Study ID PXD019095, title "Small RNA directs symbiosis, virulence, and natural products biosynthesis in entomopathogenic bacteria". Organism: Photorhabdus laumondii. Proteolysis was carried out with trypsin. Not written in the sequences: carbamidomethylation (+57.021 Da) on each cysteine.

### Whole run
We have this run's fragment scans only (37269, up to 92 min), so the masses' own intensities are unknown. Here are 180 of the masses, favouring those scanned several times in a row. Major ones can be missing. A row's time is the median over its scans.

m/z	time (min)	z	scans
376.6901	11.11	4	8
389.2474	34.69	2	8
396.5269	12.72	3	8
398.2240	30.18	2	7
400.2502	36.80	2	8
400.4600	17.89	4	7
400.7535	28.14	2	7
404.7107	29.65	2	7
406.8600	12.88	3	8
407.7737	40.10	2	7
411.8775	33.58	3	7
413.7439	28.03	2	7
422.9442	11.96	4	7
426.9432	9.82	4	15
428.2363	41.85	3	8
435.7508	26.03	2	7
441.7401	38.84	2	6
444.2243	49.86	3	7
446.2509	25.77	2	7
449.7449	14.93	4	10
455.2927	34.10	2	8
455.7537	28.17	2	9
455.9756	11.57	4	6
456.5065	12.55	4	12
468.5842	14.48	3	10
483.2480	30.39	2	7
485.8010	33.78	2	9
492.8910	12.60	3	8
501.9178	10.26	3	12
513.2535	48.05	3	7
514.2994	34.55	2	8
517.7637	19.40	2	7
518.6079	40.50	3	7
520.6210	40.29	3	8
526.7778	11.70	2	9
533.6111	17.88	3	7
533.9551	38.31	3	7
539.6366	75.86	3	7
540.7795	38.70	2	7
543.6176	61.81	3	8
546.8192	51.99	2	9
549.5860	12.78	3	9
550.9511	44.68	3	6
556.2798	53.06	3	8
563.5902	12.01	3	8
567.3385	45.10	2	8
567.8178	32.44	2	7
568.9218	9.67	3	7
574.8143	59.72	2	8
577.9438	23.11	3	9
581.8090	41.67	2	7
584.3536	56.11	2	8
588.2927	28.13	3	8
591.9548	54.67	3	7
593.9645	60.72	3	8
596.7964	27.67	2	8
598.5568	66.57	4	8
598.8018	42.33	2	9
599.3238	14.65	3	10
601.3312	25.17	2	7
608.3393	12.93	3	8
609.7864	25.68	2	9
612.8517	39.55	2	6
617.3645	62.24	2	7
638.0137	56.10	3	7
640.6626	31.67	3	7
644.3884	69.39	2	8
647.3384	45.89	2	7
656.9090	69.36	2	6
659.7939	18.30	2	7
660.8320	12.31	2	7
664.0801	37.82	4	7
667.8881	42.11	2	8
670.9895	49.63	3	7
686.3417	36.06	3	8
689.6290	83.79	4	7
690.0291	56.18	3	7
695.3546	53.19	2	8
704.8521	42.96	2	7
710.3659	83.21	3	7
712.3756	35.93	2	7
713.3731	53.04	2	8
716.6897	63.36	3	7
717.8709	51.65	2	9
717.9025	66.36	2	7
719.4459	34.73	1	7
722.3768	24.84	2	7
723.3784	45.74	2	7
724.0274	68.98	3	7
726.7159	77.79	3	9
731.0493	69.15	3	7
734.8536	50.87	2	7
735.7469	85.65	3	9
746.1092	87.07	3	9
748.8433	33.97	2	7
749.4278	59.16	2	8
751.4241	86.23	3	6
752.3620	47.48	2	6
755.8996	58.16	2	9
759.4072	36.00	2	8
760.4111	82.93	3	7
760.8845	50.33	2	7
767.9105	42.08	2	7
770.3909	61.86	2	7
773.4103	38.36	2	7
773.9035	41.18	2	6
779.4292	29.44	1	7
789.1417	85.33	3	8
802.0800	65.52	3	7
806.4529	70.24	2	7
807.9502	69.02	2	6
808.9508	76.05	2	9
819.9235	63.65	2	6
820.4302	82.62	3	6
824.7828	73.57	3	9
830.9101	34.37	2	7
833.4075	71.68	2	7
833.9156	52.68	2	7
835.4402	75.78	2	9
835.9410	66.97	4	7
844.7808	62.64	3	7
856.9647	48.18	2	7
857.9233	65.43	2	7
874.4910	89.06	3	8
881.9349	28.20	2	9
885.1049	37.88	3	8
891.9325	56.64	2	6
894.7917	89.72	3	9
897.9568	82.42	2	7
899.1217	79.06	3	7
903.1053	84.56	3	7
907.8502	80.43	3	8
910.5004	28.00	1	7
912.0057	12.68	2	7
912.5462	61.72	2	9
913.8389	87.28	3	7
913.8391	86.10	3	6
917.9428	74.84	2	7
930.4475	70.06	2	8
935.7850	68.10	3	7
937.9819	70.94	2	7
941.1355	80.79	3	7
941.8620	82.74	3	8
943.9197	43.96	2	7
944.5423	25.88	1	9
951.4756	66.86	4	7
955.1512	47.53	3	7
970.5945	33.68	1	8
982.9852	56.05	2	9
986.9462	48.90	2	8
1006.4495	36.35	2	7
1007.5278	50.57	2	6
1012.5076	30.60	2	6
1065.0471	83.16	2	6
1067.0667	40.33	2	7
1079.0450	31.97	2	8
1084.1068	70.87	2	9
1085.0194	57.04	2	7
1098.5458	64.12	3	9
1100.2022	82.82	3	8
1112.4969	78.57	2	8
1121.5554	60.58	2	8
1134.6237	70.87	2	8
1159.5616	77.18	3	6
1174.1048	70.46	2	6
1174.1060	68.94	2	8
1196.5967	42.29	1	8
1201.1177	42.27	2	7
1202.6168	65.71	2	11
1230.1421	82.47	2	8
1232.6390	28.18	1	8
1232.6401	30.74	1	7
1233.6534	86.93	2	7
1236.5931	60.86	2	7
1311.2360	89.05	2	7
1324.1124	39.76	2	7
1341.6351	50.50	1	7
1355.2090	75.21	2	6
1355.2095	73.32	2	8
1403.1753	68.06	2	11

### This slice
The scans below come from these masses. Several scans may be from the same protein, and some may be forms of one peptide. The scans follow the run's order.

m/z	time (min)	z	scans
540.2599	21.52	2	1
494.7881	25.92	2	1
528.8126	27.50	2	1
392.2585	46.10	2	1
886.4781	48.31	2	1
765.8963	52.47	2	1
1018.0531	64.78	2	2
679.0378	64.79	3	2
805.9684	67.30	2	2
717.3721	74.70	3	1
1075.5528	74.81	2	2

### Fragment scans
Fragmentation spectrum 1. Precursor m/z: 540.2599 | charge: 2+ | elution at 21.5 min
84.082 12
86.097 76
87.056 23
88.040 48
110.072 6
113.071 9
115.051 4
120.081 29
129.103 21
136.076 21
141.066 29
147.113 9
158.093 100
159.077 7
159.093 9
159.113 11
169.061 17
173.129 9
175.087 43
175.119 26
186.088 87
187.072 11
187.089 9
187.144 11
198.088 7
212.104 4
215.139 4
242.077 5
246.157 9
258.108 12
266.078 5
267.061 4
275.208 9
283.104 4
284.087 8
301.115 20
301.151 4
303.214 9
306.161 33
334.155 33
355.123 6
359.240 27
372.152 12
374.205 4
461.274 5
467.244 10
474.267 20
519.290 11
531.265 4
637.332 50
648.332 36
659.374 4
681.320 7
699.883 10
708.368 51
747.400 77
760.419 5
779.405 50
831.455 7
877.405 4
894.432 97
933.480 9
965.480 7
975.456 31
Sequence: NADAAYDIAR
Confidence: 0.99
Interpreted peaks:
84.082 12 unknown
86.097 76 imm L/I
87.056 23 a1
88.040 48 imm D
110.072 6 unknown
113.071 9 unknown
115.051 4 unknown
120.081 29 unknown
129.103 21 unknown
136.076 21 imm Y
141.066 29 unknown
147.113 9 unknown
158.093 100 a2
159.077 7 AD-CO internal
159.093 9 unknown
159.113 11 unknown
169.061 17 b2-NH3
173.129 9 unknown
175.087 43 unknown
175.119 26 y1
186.088 87 b2
187.072 11 AD internal
187.089 9 b2 M+1
187.144 11 unknown
198.088 7 unknown
212.104 4 unknown
215.139 4 unknown
242.077 5 unknown
246.157 9 y2
258.108 12 ADA internal
266.078 5 unknown
267.061 4 unknown
275.208 9 unknown
283.104 4 b3-H2O
284.087 8 b3-NH3
301.115 20 b3
301.151 4 unknown
303.214 9 unknown
306.161 33 unknown
334.155 33 unknown
355.123 6 b4-NH3
359.240 27 y3
372.152 12 b4
374.205 4 unknown
461.274 5 unknown
467.244 10 unknown
474.267 20 y4
519.290 11 unknown
531.265 4 unknown
637.332 50 y5
648.332 36 unknown
659.374 4 unknown
681.320 7 unknown
699.883 10 unknown
708.368 51 y6
747.400 77 unknown
760.419 5 unknown
779.405 50 y7
831.455 7 unknown
877.405 4 y8-NH3
894.432 97 y8
933.480 9 unknown
965.480 7 unknown
975.456 31 unknown
Probably mixed in: FWVESEKR (2+, m/z 540.78): y2 303.214, b2 334.155, y4 519.290, y5 648.332, y6 747.400, y7 933.480

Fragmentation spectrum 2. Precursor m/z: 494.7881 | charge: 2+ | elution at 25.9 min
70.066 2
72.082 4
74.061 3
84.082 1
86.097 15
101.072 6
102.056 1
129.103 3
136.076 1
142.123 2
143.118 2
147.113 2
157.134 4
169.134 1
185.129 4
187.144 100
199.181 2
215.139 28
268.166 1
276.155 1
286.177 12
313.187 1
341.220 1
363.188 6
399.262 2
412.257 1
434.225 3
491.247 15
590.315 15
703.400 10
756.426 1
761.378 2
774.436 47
Sequence: TIALVGASEK
Confidence: 0.99
Interpreted peaks:
70.066 2 unknown
72.082 4 imm V
74.061 3 a1
84.082 1 imm K-NH3
86.097 15 imm L/I
101.072 6 unknown
102.056 1 imm E
129.103 3 y1-H2O
136.076 1 unknown
142.123 2 unknown
143.118 2 unknown
147.113 2 y1
157.134 4 IA-CO internal
169.134 1 unknown
185.129 4 IA internal
187.144 100 a2
199.181 2 unknown
215.139 28 b2
268.166 1 b3-H2O
276.155 1 y2
286.177 12 b3
313.187 1 unknown
341.220 1 ALVG internal
363.188 6 y3
399.262 2 b4
412.257 1 unknown
434.225 3 y4
491.247 15 y5
590.315 15 y6
703.400 10 y7
756.426 1 y8-H2O
761.378 2 unknown
774.436 47 y8

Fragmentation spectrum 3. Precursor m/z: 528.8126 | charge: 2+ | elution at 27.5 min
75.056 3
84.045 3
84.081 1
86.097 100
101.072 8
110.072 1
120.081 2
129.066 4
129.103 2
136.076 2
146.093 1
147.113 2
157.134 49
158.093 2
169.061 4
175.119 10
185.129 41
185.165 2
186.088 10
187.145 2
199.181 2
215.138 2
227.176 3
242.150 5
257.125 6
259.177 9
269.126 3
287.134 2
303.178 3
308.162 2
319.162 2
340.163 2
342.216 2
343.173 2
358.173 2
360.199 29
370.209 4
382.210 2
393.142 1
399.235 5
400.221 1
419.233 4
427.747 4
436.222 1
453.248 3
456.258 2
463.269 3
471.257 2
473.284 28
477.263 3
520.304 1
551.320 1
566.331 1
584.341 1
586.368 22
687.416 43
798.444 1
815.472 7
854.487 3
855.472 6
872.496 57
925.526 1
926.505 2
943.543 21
Sequence: LAGQTLLGQR
Confidence: 0.99
Interpreted peaks:
75.056 3 unknown
84.045 3 imm Q-NH3
84.081 1 unknown
86.097 100 imm L/I
101.072 8 imm Q
110.072 1 unknown
120.081 2 unknown
129.066 4 AG internal
129.103 2 unknown
136.076 2 unknown
146.093 1 unknown
147.113 2 unknown
157.134 49 a2
158.093 2 y1-NH3
169.061 4 unknown
175.119 10 y1
185.129 41 b2
185.165 2 unknown
186.088 10 GQ internal
187.145 2 TL-CO internal
199.181 2 LL-CO internal
215.138 2 TL internal
227.176 3 LL internal
242.150 5 b3
257.125 6 AGQ internal
259.177 9 unknown
269.126 3 GQT-H2O internal
287.134 2 GQT internal
303.178 3 y2
308.162 2 unknown
319.162 2 unknown
340.163 2 unknown
342.216 2 a4
343.173 2 y3-NH3
358.173 2 AGQT internal
360.199 29 y3
370.209 4 b4
382.210 2 unknown
393.142 1 unknown
399.235 5 y7-H2O 2+
400.221 1 GQTL internal
419.233 4 unknown
427.747 4 y8-H2O 2+
436.222 1 unknown
453.248 3 b5-H2O
456.258 2 y4-NH3
463.269 3 y9-H2O 2+
471.257 2 b5
473.284 28 y4
477.263 3 unknown
520.304 1 precursor-NH3 2+
551.320 1 unknown
566.331 1 b6-H2O
584.341 1 b6
586.368 22 y5
687.416 43 y6
798.444 1 y7-NH3
815.472 7 y7
854.487 3 y8-H2O
855.472 6 y8-NH3
872.496 57 y8
925.526 1 y9-H2O
926.505 2 y9-NH3
943.543 21 unknown

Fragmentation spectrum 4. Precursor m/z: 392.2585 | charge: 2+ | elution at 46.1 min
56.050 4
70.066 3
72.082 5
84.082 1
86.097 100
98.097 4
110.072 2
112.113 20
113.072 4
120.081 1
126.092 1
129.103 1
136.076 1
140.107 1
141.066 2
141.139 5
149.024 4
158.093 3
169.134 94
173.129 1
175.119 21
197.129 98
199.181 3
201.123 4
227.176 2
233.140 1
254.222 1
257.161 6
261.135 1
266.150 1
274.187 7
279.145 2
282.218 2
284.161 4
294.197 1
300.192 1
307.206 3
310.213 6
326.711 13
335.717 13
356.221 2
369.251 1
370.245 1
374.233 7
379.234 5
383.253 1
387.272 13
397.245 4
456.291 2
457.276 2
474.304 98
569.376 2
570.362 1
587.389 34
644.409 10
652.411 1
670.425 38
Sequence: unidentified

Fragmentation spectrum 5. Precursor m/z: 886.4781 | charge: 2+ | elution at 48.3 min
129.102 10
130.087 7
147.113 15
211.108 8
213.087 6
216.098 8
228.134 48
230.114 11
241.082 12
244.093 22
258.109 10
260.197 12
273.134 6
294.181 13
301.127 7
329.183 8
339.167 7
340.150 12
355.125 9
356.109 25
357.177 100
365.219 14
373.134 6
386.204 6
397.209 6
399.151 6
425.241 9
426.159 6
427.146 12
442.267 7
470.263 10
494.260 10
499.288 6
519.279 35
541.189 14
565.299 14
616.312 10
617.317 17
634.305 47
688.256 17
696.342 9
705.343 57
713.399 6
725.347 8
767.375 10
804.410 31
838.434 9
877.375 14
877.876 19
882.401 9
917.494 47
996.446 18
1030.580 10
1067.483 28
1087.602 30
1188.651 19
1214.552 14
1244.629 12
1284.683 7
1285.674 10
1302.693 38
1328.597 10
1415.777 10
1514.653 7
Sequence: unidentified

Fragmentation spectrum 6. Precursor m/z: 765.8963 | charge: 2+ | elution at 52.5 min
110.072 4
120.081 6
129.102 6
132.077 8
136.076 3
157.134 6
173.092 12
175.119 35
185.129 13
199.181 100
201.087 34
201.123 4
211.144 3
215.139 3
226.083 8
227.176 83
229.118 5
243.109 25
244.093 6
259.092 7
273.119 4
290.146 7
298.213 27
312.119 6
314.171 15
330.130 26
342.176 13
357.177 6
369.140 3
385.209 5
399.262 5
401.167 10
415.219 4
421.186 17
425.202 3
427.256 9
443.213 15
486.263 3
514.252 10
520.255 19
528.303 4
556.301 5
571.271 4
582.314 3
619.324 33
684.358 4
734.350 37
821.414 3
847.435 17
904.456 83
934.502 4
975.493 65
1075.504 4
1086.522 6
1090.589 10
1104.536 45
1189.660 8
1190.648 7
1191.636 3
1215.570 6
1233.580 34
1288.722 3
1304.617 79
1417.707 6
Sequence: ILAEEAGLDVVMDR
Confidence: 0.99
Interpreted peaks:
110.072 4 unknown
120.081 6 unknown
129.102 6 unknown
132.077 8 unknown
136.076 3 unknown
157.134 6 LA-CO internal
173.092 12 AE-CO internal
175.119 35 y1
185.129 13 LA internal
199.181 100 a2
201.087 34 AE internal
201.123 4 LD-CO internal
211.144 3 unknown
215.139 3 unknown
226.083 8 unknown
227.176 83 b2
229.118 5 LD internal
243.109 25 unknown
244.093 6 unknown
259.092 7 EE internal
273.119 4 y2-NH3
290.146 7 y2
298.213 27 b3
312.119 6 AEE-H2O internal
314.171 15 LAE internal
330.130 26 AEE internal
342.176 13 unknown
357.177 6 AGLD internal
369.140 3 unknown
385.209 5 GLDV internal
399.262 5 a4
401.167 10 AEEA internal
415.219 4 y7-H2O 2+
421.186 17 y3
425.202 3 unknown
427.256 9 b4
443.213 15 LAEE internal
486.263 3 unknown
514.252 10 unknown
520.255 19 y4
528.303 4 a5
556.301 5 b5
571.271 4 unknown
582.314 3 unknown
619.324 33 y5
684.358 4 b7
734.350 37 y6
821.414 3 unknown
847.435 17 y7
904.456 83 y8
934.502 4 unknown
975.493 65 y9
1075.504 4 unknown
1086.522 6 y10-H2O
1090.589 10 unknown
1104.536 45 y10
1189.660 8 unknown
1190.648 7 unknown
1191.636 3 unknown
1215.570 6 y11-H2O
1233.580 34 y11
1288.722 3 unknown
1304.617 79 y12
1417.707 6 y13

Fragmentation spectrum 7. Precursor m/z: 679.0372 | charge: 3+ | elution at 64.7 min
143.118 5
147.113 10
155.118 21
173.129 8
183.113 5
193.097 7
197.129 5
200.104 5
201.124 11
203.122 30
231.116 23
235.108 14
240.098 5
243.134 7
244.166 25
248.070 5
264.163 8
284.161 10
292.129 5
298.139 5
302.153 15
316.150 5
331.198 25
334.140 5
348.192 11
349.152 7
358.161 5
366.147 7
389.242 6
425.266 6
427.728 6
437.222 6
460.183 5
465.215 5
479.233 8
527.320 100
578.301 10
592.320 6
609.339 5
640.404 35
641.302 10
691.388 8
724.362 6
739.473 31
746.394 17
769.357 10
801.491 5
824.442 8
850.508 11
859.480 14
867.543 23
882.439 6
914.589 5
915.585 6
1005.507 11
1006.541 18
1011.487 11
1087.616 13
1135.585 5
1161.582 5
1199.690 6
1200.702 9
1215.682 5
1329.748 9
Sequence: VMAYLLEQGYQVIPVSPK
Confidence: 0.99
Interpreted peaks:
143.118 5 unknown
147.113 10 y1
155.118 21 unknown
173.129 8 unknown
183.113 5 unknown
193.097 7 unknown
197.129 5 PV internal
200.104 5 unknown
201.124 11 unknown
203.122 30 a2
231.116 23 b2
235.108 14 AY internal
240.098 5 unknown
243.134 7 LE internal
244.166 25 y2
248.070 5 unknown
264.163 8 y5 2+
284.161 10 PVS internal
292.129 5 YQ internal
298.139 5 unknown
302.153 15 b3
316.150 5 unknown
331.198 25 y3
334.140 5 unknown
348.192 11 AYL internal
349.152 7 QGY internal
358.161 5 unknown
366.147 7 MAY internal
389.242 6 unknown
425.266 6 y8-H2O 2+
427.728 6 unknown
437.222 6 a4
460.183 5 unknown
465.215 5 b4
479.233 8 MAYL internal
527.320 100 y5
578.301 10 b5
592.320 6 unknown
609.339 5 unknown
640.404 35 y6
641.302 10 unknown
691.388 8 b6
724.362 6 unknown
739.473 31 y7
746.394 17 unknown
769.357 10 unknown
801.491 5 unknown
824.442 8 unknown
850.508 11 y8-NH3
859.480 14 unknown
867.543 23 unknown
882.439 6 unknown
914.589 5 unknown
915.585 6 unknown
1005.507 11 b9
1006.541 18 unknown
1011.487 11 unknown
1087.616 13 y10
1135.585 5 unknown
1161.582 5 unknown
1199.690 6 unknown
1200.702 9 unknown
1215.682 5 y11
1329.748 9 unknown

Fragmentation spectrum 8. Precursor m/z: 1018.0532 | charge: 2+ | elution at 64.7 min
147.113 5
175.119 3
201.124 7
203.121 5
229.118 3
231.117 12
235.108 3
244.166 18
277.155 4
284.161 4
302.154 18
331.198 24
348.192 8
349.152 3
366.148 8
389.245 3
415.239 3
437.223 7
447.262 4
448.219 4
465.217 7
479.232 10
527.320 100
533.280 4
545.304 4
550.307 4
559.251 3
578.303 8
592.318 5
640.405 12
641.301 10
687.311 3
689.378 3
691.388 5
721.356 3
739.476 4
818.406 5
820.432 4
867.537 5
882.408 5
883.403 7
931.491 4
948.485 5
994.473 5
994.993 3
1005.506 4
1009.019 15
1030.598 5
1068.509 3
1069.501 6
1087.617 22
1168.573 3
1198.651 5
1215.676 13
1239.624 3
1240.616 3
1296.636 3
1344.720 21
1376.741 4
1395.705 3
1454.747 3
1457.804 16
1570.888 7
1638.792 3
The same neutral mass as scan 7, at another charge and at about the same time. The peaks in common include scan 7's y1, y2, y3, y5, y6, y7, y10 and y11.
Sequence: VMAYLLEQGYQVIPVSPK
Confidence: 0.99
Interpreted peaks:
147.113 5 y1
175.119 3 unknown
201.124 7 unknown
203.121 5 a2
229.118 3 unknown
231.117 12 b2
235.108 3 AY internal
244.166 18 y2
277.155 4 YL internal
284.161 4 PVS internal
302.154 18 b3
331.198 24 y3
348.192 8 AYL internal
349.152 3 QGY internal
366.148 8 MAY internal
389.245 3 unknown
415.239 3 unknown
437.223 7 a4
447.262 4 unknown
448.219 4 GYQV internal
465.217 7 b4
479.232 10 MAYL internal
527.320 100 y5
533.280 4 unknown
545.304 4 unknown
550.307 4 a5
559.251 3 unknown
578.303 8 b5
592.318 5 unknown
640.405 12 y6
641.301 10 unknown
687.311 3 unknown
689.378 3 unknown
691.388 5 b6
721.356 3 unknown
739.476 4 y7
818.406 5 unknown
820.432 4 b7
867.537 5 y8
882.408 5 unknown
883.403 7 unknown
931.491 4 unknown
948.485 5 b8
994.473 5 unknown
994.993 3 unknown
1005.506 4 b9
1009.019 15 unknown
1030.598 5 y9
1068.509 3 unknown
1069.501 6 unknown
1087.617 22 y10
1168.573 3 b10
1198.651 5 y11-NH3
1215.676 13 y11
1239.624 3 unknown
1240.616 3 unknown
1296.636 3 b11
1344.720 21 y12
1376.741 4 unknown
1395.705 3 b12
1454.747 3 unknown
1457.804 16 y13
1570.888 7 y14
1638.792 3 unknown

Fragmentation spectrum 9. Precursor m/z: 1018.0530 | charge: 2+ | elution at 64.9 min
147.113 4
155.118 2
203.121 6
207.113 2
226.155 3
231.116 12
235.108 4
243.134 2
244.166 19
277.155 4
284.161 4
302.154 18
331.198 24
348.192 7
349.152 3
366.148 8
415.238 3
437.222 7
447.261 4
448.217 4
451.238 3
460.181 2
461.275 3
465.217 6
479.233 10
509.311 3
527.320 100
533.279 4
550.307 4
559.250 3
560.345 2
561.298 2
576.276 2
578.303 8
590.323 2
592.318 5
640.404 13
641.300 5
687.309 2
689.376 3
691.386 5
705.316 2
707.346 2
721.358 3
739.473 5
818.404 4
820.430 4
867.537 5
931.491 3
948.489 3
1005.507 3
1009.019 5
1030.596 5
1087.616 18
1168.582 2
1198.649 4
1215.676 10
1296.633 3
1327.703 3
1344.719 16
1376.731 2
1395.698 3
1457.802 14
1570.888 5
The same precursor as scan 8 and at about the same time. Recurring here: scan 8's y7, y8, y9, y10, y11, y12, y13 and y14.
Sequence: VMAYLLEQGYQVIPVSPK
Confidence: 0.99
Interpreted peaks:
147.113 4 y1
155.118 2 unknown
203.121 6 a2
207.113 2 AY-CO internal
226.155 3 y2-H2O
231.116 12 b2
235.108 4 AY internal
243.134 2 LE internal
244.166 19 y2
277.155 4 YL internal
284.161 4 PVS internal
302.154 18 b3
331.198 24 y3
348.192 7 AYL internal
349.152 3 QGY internal
366.148 8 MAY internal
415.238 3 unknown
437.222 7 a4
447.261 4 unknown
448.217 4 GYQV internal
451.238 3 unknown
460.181 2 unknown
461.275 3 AYLL internal
465.217 6 b4
479.233 10 MAYL internal
509.311 3 y5-H2O
527.320 100 y5
533.279 4 unknown
550.307 4 a5
559.250 3 unknown
560.345 2 unknown
561.298 2 unknown
576.276 2 unknown
578.303 8 b5
590.323 2 unknown
592.318 5 unknown
640.404 13 y6
641.300 5 unknown
687.309 2 unknown
689.376 3 unknown
691.386 5 b6
705.316 2 unknown
707.346 2 unknown
721.358 3 unknown
739.473 5 y7
818.404 4 unknown
820.430 4 b7
867.537 5 y8
931.491 3 unknown
948.489 3 b8
1005.507 3 b9
1009.019 5 unknown
1030.596 5 y9
1087.616 18 y10
1168.582 2 b10
1198.649 4 y11-NH3
1215.676 10 y11
1296.633 3 b11
1327.703 3 y12-NH3
1344.719 16 y12
1376.731 2 unknown
1395.698 3 b12
1457.802 14 y13
1570.888 5 y14

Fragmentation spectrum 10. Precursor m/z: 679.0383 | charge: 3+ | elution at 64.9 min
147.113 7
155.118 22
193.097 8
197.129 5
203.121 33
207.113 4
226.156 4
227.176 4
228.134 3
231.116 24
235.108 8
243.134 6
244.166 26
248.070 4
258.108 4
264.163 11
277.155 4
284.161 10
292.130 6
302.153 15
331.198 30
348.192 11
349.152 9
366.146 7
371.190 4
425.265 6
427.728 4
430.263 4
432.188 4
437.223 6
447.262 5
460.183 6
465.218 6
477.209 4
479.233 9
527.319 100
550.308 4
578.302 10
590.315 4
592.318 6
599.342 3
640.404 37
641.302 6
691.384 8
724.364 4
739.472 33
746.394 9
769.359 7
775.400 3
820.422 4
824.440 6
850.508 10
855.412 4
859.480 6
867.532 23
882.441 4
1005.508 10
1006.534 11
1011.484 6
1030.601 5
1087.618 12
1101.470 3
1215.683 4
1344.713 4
The same neutral mass as scan 8, in a different charge state and at about the same time. Shared peaks include scan 8's y5, y6, y7, y8, y9, y10, y11 and y12.
Sequence: VMAYLLEQGYQVIPVSPK
Confidence: 0.99
Interpreted peaks:
147.113 7 y1
155.118 22 unknown
193.097 8 unknown
197.129 5 PV internal
203.121 33 a2
207.113 4 AY-CO internal
226.156 4 y2-H2O
227.176 4 LL internal
228.134 3 QV internal
231.116 24 b2
235.108 8 AY internal
243.134 6 LE internal
244.166 26 y2
248.070 4 unknown
258.108 4 EQ internal
264.163 11 y5 2+
277.155 4 YL internal
284.161 10 PVS internal
292.130 6 YQ internal
302.153 15 b3
331.198 30 y3
348.192 11 AYL internal
349.152 9 QGY internal
366.146 7 MAY internal
371.190 4 LEQ internal
425.265 6 y8-H2O 2+
427.728 4 unknown
430.263 4 y4
432.188 4 unknown
437.223 6 a4
447.262 5 unknown
460.183 6 unknown
465.218 6 b4
477.209 4 QGYQ internal
479.233 9 MAYL internal
527.319 100 y5
550.308 4 a5
578.302 10 b5
590.315 4 unknown
592.318 6 unknown
599.342 3 y11-H2O 2+
640.404 37 y6
641.302 6 unknown
691.384 8 b6
724.364 4 unknown
739.472 33 y7
746.394 9 unknown
769.359 7 unknown
775.400 3 unknown
820.422 4 b7
824.440 6 unknown
850.508 10 y8-NH3
855.412 4 unknown
859.480 6 unknown
867.532 23 y8
882.441 4 unknown
1005.508 10 b9
1006.534 11 unknown
1011.484 6 unknown
1030.601 5 y9
1087.618 12 y10
1101.470 3 unknown
1215.683 4 y11
1344.713 4 y12

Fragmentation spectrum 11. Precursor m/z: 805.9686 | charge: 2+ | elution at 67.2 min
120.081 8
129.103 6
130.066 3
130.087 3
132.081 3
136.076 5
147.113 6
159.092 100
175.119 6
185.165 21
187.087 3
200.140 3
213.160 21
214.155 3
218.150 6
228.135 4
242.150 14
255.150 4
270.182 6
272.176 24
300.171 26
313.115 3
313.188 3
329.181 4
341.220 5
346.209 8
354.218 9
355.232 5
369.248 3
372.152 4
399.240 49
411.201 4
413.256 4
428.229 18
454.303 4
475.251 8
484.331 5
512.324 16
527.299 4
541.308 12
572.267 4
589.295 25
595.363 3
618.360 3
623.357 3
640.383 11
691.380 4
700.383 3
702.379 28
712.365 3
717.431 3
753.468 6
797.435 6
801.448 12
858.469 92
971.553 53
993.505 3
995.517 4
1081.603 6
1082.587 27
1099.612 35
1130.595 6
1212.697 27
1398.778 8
Sequence: VLWLQLGVINEQAK
Confidence: 0.99
Interpreted peaks:
120.081 8 unknown
129.103 6 y1-H2O
130.066 3 unknown
130.087 3 y1-NH3
132.081 3 unknown
136.076 5 unknown
147.113 6 y1
159.092 100 imm W
175.119 6 unknown
185.165 21 a2
187.087 3 unknown
200.140 3 y2-H2O
213.160 21 b2
214.155 3 LQ-CO internal
218.150 6 y2
228.135 4 IN internal
242.150 14 LQ internal
255.150 4 unknown
270.182 6 LGV internal
272.176 24 LW-CO internal
300.171 26 LW internal
313.115 3 unknown
313.188 3 unknown
329.181 4 y3-NH3
341.220 5 unknown
346.209 8 y3
354.218 9 unknown
355.232 5 LQL internal
369.248 3 unknown
372.152 4 NEQ internal
399.240 49 b3
411.201 4 unknown
413.256 4 LWL internal
428.229 18 WLQ internal
454.303 4 unknown
475.251 8 y4
484.331 5 a4
512.324 16 b4
527.299 4 unknown
541.308 12 y10-H2O 2+
572.267 4 y5-NH3
589.295 25 y5
595.363 3 unknown
618.360 3 unknown
623.357 3 b5-NH3
640.383 11 b5
691.380 4 y12-NH3 2+
700.383 3 unknown
702.379 28 y6
712.365 3 unknown
717.431 3 unknown
753.468 6 b6
797.435 6 unknown
801.448 12 y7
858.469 92 y8
971.553 53 y9
993.505 3 unknown
995.517 4 unknown
1081.603 6 y10-H2O
1082.587 27 y10-NH3
1099.612 35 y10
1130.595 6 unknown
1212.697 27 y11
1398.778 8 y12

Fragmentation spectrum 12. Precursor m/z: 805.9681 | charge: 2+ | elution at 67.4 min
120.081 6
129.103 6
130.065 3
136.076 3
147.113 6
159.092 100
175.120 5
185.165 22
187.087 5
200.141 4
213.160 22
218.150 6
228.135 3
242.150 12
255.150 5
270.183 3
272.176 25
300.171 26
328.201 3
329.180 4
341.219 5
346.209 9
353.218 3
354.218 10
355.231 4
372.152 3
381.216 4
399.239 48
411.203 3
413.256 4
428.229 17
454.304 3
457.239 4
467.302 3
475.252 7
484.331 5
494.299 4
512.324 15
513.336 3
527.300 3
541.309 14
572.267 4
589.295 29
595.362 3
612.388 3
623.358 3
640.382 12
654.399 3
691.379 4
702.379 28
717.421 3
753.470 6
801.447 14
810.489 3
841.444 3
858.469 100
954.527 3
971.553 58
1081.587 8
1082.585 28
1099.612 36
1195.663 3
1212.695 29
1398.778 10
The same precursor as scan 11 and at about the same time. Shared peaks include that scan's y5, y6, y7, y8, y9, y10, y11 and y12.
Sequence: VLWLQLGVINEQAK
Confidence: 0.99
Interpreted peaks:
120.081 6 unknown
129.103 6 y1-H2O
130.065 3 unknown
136.076 3 unknown
147.113 6 y1
159.092 100 imm W
175.120 5 unknown
185.165 22 a2
187.087 5 unknown
200.141 4 y2-H2O
213.160 22 b2
218.150 6 y2
228.135 3 IN internal
242.150 12 LQ internal
255.150 5 unknown
270.183 3 LGV internal
272.176 25 LW-CO internal
300.171 26 LW internal
328.201 3 y3-H2O
329.180 4 y3-NH3
341.219 5 unknown
346.209 9 y3
353.218 3 unknown
354.218 10 unknown
355.231 4 LQL internal
372.152 3 NEQ internal
381.216 4 unknown
399.239 48 b3
411.203 3 unknown
413.256 4 LWL internal
428.229 17 WLQ internal
454.304 3 unknown
457.239 4 y4-H2O
467.302 3 unknown
475.252 7 y4
484.331 5 a4
494.299 4 unknown
512.324 15 b4
513.336 3 b4 M+1
527.300 3 unknown
541.309 14 y10-H2O 2+
572.267 4 y5-NH3
589.295 29 y5
595.362 3 unknown
612.388 3 a5
623.358 3 b5-NH3
640.382 12 b5
654.399 3 unknown
691.379 4 y12-NH3 2+
702.379 28 y6
717.421 3 unknown
753.470 6 b6
801.447 14 y7
810.489 3 b7
841.444 3 y8-NH3
858.469 100 y8
954.527 3 y9-NH3
971.553 58 y9
1081.587 8 unknown
1082.585 28 y10-NH3
1099.612 36 y10
1195.663 3 y11-NH3
1212.695 29 y11
1398.778 10 y12

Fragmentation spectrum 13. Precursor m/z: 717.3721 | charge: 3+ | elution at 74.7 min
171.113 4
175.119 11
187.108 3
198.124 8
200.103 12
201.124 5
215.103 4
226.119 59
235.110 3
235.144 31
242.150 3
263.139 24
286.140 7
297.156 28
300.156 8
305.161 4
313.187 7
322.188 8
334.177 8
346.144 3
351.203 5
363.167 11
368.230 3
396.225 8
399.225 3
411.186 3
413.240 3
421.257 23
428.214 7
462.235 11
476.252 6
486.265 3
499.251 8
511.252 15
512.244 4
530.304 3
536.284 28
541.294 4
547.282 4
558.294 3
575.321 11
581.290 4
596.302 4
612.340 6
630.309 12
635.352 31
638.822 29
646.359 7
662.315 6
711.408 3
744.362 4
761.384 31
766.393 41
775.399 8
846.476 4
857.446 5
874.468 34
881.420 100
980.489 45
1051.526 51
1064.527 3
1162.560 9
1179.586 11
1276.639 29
Sequence: VYAQLADIPQAVDMVDVFR
Confidence: 0.99
Interpreted peaks:
171.113 4 AV internal
175.119 11 y1
187.108 3 VD-CO internal
198.124 8 PQ-CO internal
200.103 12 AQ internal
201.124 5 unknown
215.103 4 VD internal
226.119 59 PQ internal
235.110 3 YA internal
235.144 31 a2
242.150 3 QL internal
263.139 24 b2
286.140 7 AVD internal
297.156 28 PQA internal
300.156 8 LAD internal
305.161 4 y2-NH3
313.187 7 AQL internal
322.188 8 y2
334.177 8 b3
346.144 3 VDM internal
351.203 5 unknown
363.167 11 YAQ internal
368.230 3 unknown
396.225 8 PQAV internal
399.225 3 unknown
411.186 3 unknown
413.240 3 LADI internal
421.257 23 y3
428.214 7 QLAD internal
462.235 11 b4
476.252 6 YAQL internal
486.265 3 unknown
499.251 8 unknown
511.252 15 PQAVD internal
512.244 4 unknown
530.304 3 unknown
536.284 28 y4
541.294 4 unknown
547.282 4 unknown
558.294 3 b5-NH3
575.321 11 b5
581.290 4 y10-H2O 2+
596.302 4 unknown
612.340 6 unknown
630.309 12 y11-NH3 2+
635.352 31 y5
638.822 29 y11 2+
646.359 7 b6
662.315 6 unknown
711.408 3 unknown
744.362 4 b7-NH3
761.384 31 b7
766.393 41 y6
775.399 8 unknown
846.476 4 a8
857.446 5 b8-NH3
874.468 34 b8
881.420 100 y7
980.489 45 y8
1051.526 51 y9
1064.527 3 unknown
1162.560 9 y10-NH3
1179.586 11 y10
1276.639 29 y11

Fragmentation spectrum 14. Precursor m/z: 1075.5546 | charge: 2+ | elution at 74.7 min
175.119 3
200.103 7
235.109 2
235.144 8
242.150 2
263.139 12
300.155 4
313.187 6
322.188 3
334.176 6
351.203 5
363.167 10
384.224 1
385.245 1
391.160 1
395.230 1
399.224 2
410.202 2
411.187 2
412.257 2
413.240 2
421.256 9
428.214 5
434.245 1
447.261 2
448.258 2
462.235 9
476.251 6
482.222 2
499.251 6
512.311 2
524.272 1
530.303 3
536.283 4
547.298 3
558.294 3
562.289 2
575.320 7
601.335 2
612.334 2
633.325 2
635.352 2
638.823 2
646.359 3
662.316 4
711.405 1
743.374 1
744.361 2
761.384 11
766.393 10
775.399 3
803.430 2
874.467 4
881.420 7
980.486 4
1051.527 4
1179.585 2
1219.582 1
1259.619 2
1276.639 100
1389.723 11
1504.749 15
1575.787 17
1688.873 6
The same neutral mass as scan 13, in a different charge state and at about the same time. The peaks in common include scan 13's y5, y6, y7, y8, y9, y10, y11 and y11 2+.
Sequence: VYAQLADIPQAVDMVDVFR
Confidence: 0.99
Interpreted peaks:
175.119 3 y1
200.103 7 AQ internal
235.109 2 YA internal
235.144 8 a2
242.150 2 QL internal
263.139 12 b2
300.155 4 LAD internal
313.187 6 AQL internal
322.188 3 y2
334.176 6 b3
351.203 5 unknown
363.167 10 YAQ internal
384.224 1 AQLA internal
385.245 1 unknown
391.160 1 unknown
395.230 1 unknown
399.224 2 unknown
410.202 2 unknown
411.187 2 unknown
412.257 2 unknown
413.240 2 LADI internal
421.256 9 y3
428.214 5 QLAD internal
434.245 1 a4
447.261 2 unknown
448.258 2 unknown
462.235 9 b4
476.251 6 YAQL internal
482.222 2 unknown
499.251 6 unknown
512.311 2 unknown
524.272 1 unknown
530.303 3 unknown
536.283 4 y4
547.298 3 unknown
558.294 3 b5-NH3
562.289 2 unknown
575.320 7 b5
601.335 2 unknown
612.334 2 unknown
633.325 2 unknown
635.352 2 y5
638.823 2 y11 2+
646.359 3 b6
662.316 4 unknown
711.405 1 unknown
743.374 1 b7-H2O
744.361 2 b7-NH3
761.384 11 b7
766.393 10 y6
775.399 3 unknown
803.430 2 unknown
874.467 4 b8
881.420 7 y7
980.486 4 y8
1051.527 4 y9
1179.585 2 y10
1219.582 1 unknown
1259.619 2 y11-NH3
1276.639 100 y11
1389.723 11 y12
1504.749 15 y13
1575.787 17 y14
1688.873 6 y15

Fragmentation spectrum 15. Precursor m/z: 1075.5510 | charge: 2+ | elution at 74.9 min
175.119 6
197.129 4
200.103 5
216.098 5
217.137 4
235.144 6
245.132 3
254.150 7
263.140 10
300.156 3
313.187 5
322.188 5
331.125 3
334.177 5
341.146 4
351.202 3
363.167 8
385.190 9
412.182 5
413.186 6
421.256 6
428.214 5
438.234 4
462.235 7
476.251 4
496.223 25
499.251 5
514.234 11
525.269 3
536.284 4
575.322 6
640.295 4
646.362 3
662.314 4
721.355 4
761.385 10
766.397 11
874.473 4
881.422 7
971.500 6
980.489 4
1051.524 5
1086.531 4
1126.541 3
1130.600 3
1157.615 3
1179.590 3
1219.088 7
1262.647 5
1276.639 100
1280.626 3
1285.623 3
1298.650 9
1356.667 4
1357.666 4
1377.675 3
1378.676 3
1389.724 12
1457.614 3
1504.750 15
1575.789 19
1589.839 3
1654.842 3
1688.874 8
Same neutral mass as scan 13, at another charge and at about the same time. Shared peaks include scan 13's y3, y4, y6, y7, y8, y9, y10 and y11.
Sequence: VYAQLADIPQAVDMVDVFR
Confidence: 0.99
Interpreted peaks:
175.119 6 y1
197.129 4 unknown
200.103 5 AQ internal
216.098 5 unknown
217.137 4 unknown
235.144 6 a2
245.132 3 b2-H2O
254.150 7 unknown
263.140 10 b2
300.156 3 LAD internal
313.187 5 AQL internal
322.188 5 y2
331.125 3 unknown
334.177 5 b3
341.146 4 unknown
351.202 3 unknown
363.167 8 YAQ internal
385.190 9 unknown
412.182 5 unknown
413.186 6 unknown
421.256 6 y3
428.214 5 QLAD internal
438.234 4 unknown
462.235 7 b4
476.251 4 YAQL internal
496.223 25 unknown
499.251 5 unknown
514.234 11 unknown
525.269 3 unknown
536.284 4 y4
575.322 6 b5
640.295 4 unknown
646.362 3 b6
662.314 4 unknown
721.355 4 unknown
761.385 10 b7
766.397 11 y6
874.473 4 b8
881.422 7 y7
971.500 6 unknown
980.489 4 y8
1051.524 5 y9
1086.531 4 unknown
1126.541 3 unknown
1130.600 3 unknown
1157.615 3 unknown
1179.590 3 y10
1219.088 7 unknown
1262.647 5 unknown
1276.639 100 y11
1280.626 3 unknown
1285.623 3 unknown
1298.650 9 unknown
1356.667 4 unknown
1357.666 4 unknown
1377.675 3 unknown
1378.676 3 unknown
1389.724 12 y12
1457.614 3 unknown
1504.750 15 y13
1575.789 19 y14
1589.839 3 unknown
1654.842 3 unknown
1688.874 8 y15

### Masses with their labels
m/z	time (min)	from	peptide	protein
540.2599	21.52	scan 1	NADAAYDIAR	CoA-binding protein (A0A6L9JLS7)
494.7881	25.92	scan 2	TIALVGASEK	CoA-binding protein (A0A6L9JLS7)
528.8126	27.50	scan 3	LAGQTLLGQR	CoA-binding protein (A0A6L9JLS7)
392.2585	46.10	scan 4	unlabelled	-
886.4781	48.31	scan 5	unlabelled	-
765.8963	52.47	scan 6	ILAEEAGLDVVMDR	CoA-binding protein (A0A6L9JLS7)
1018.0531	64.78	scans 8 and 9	VMAYLLEQGYQVIPVSPK	CoA-binding protein (A0A6L9JLS7)
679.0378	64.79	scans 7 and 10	VMAYLLEQGYQVIPVSPK	CoA-binding protein (A0A6L9JLS7)
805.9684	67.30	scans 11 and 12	VLWLQLGVINEQAK	CoA-binding protein (A0A6L9JLS7)
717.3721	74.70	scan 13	VYAQLADIPQAVDMVDVFR	CoA-binding protein (A0A6L9JLS7)
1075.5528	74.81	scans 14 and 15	VYAQLADIPQAVDMVDVFR	CoA-binding protein (A0A6L9JLS7)

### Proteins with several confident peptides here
- Scans 1, 2, 3, 6, 7, 8, 9, 10, 11, 12, 13, 14 and 15: 7 peptides of CoA-binding protein (GPY51_00210, A0A6L9JLS7). These scans cover residues 15-24, 32-88 and 97-124 of its 137 residues.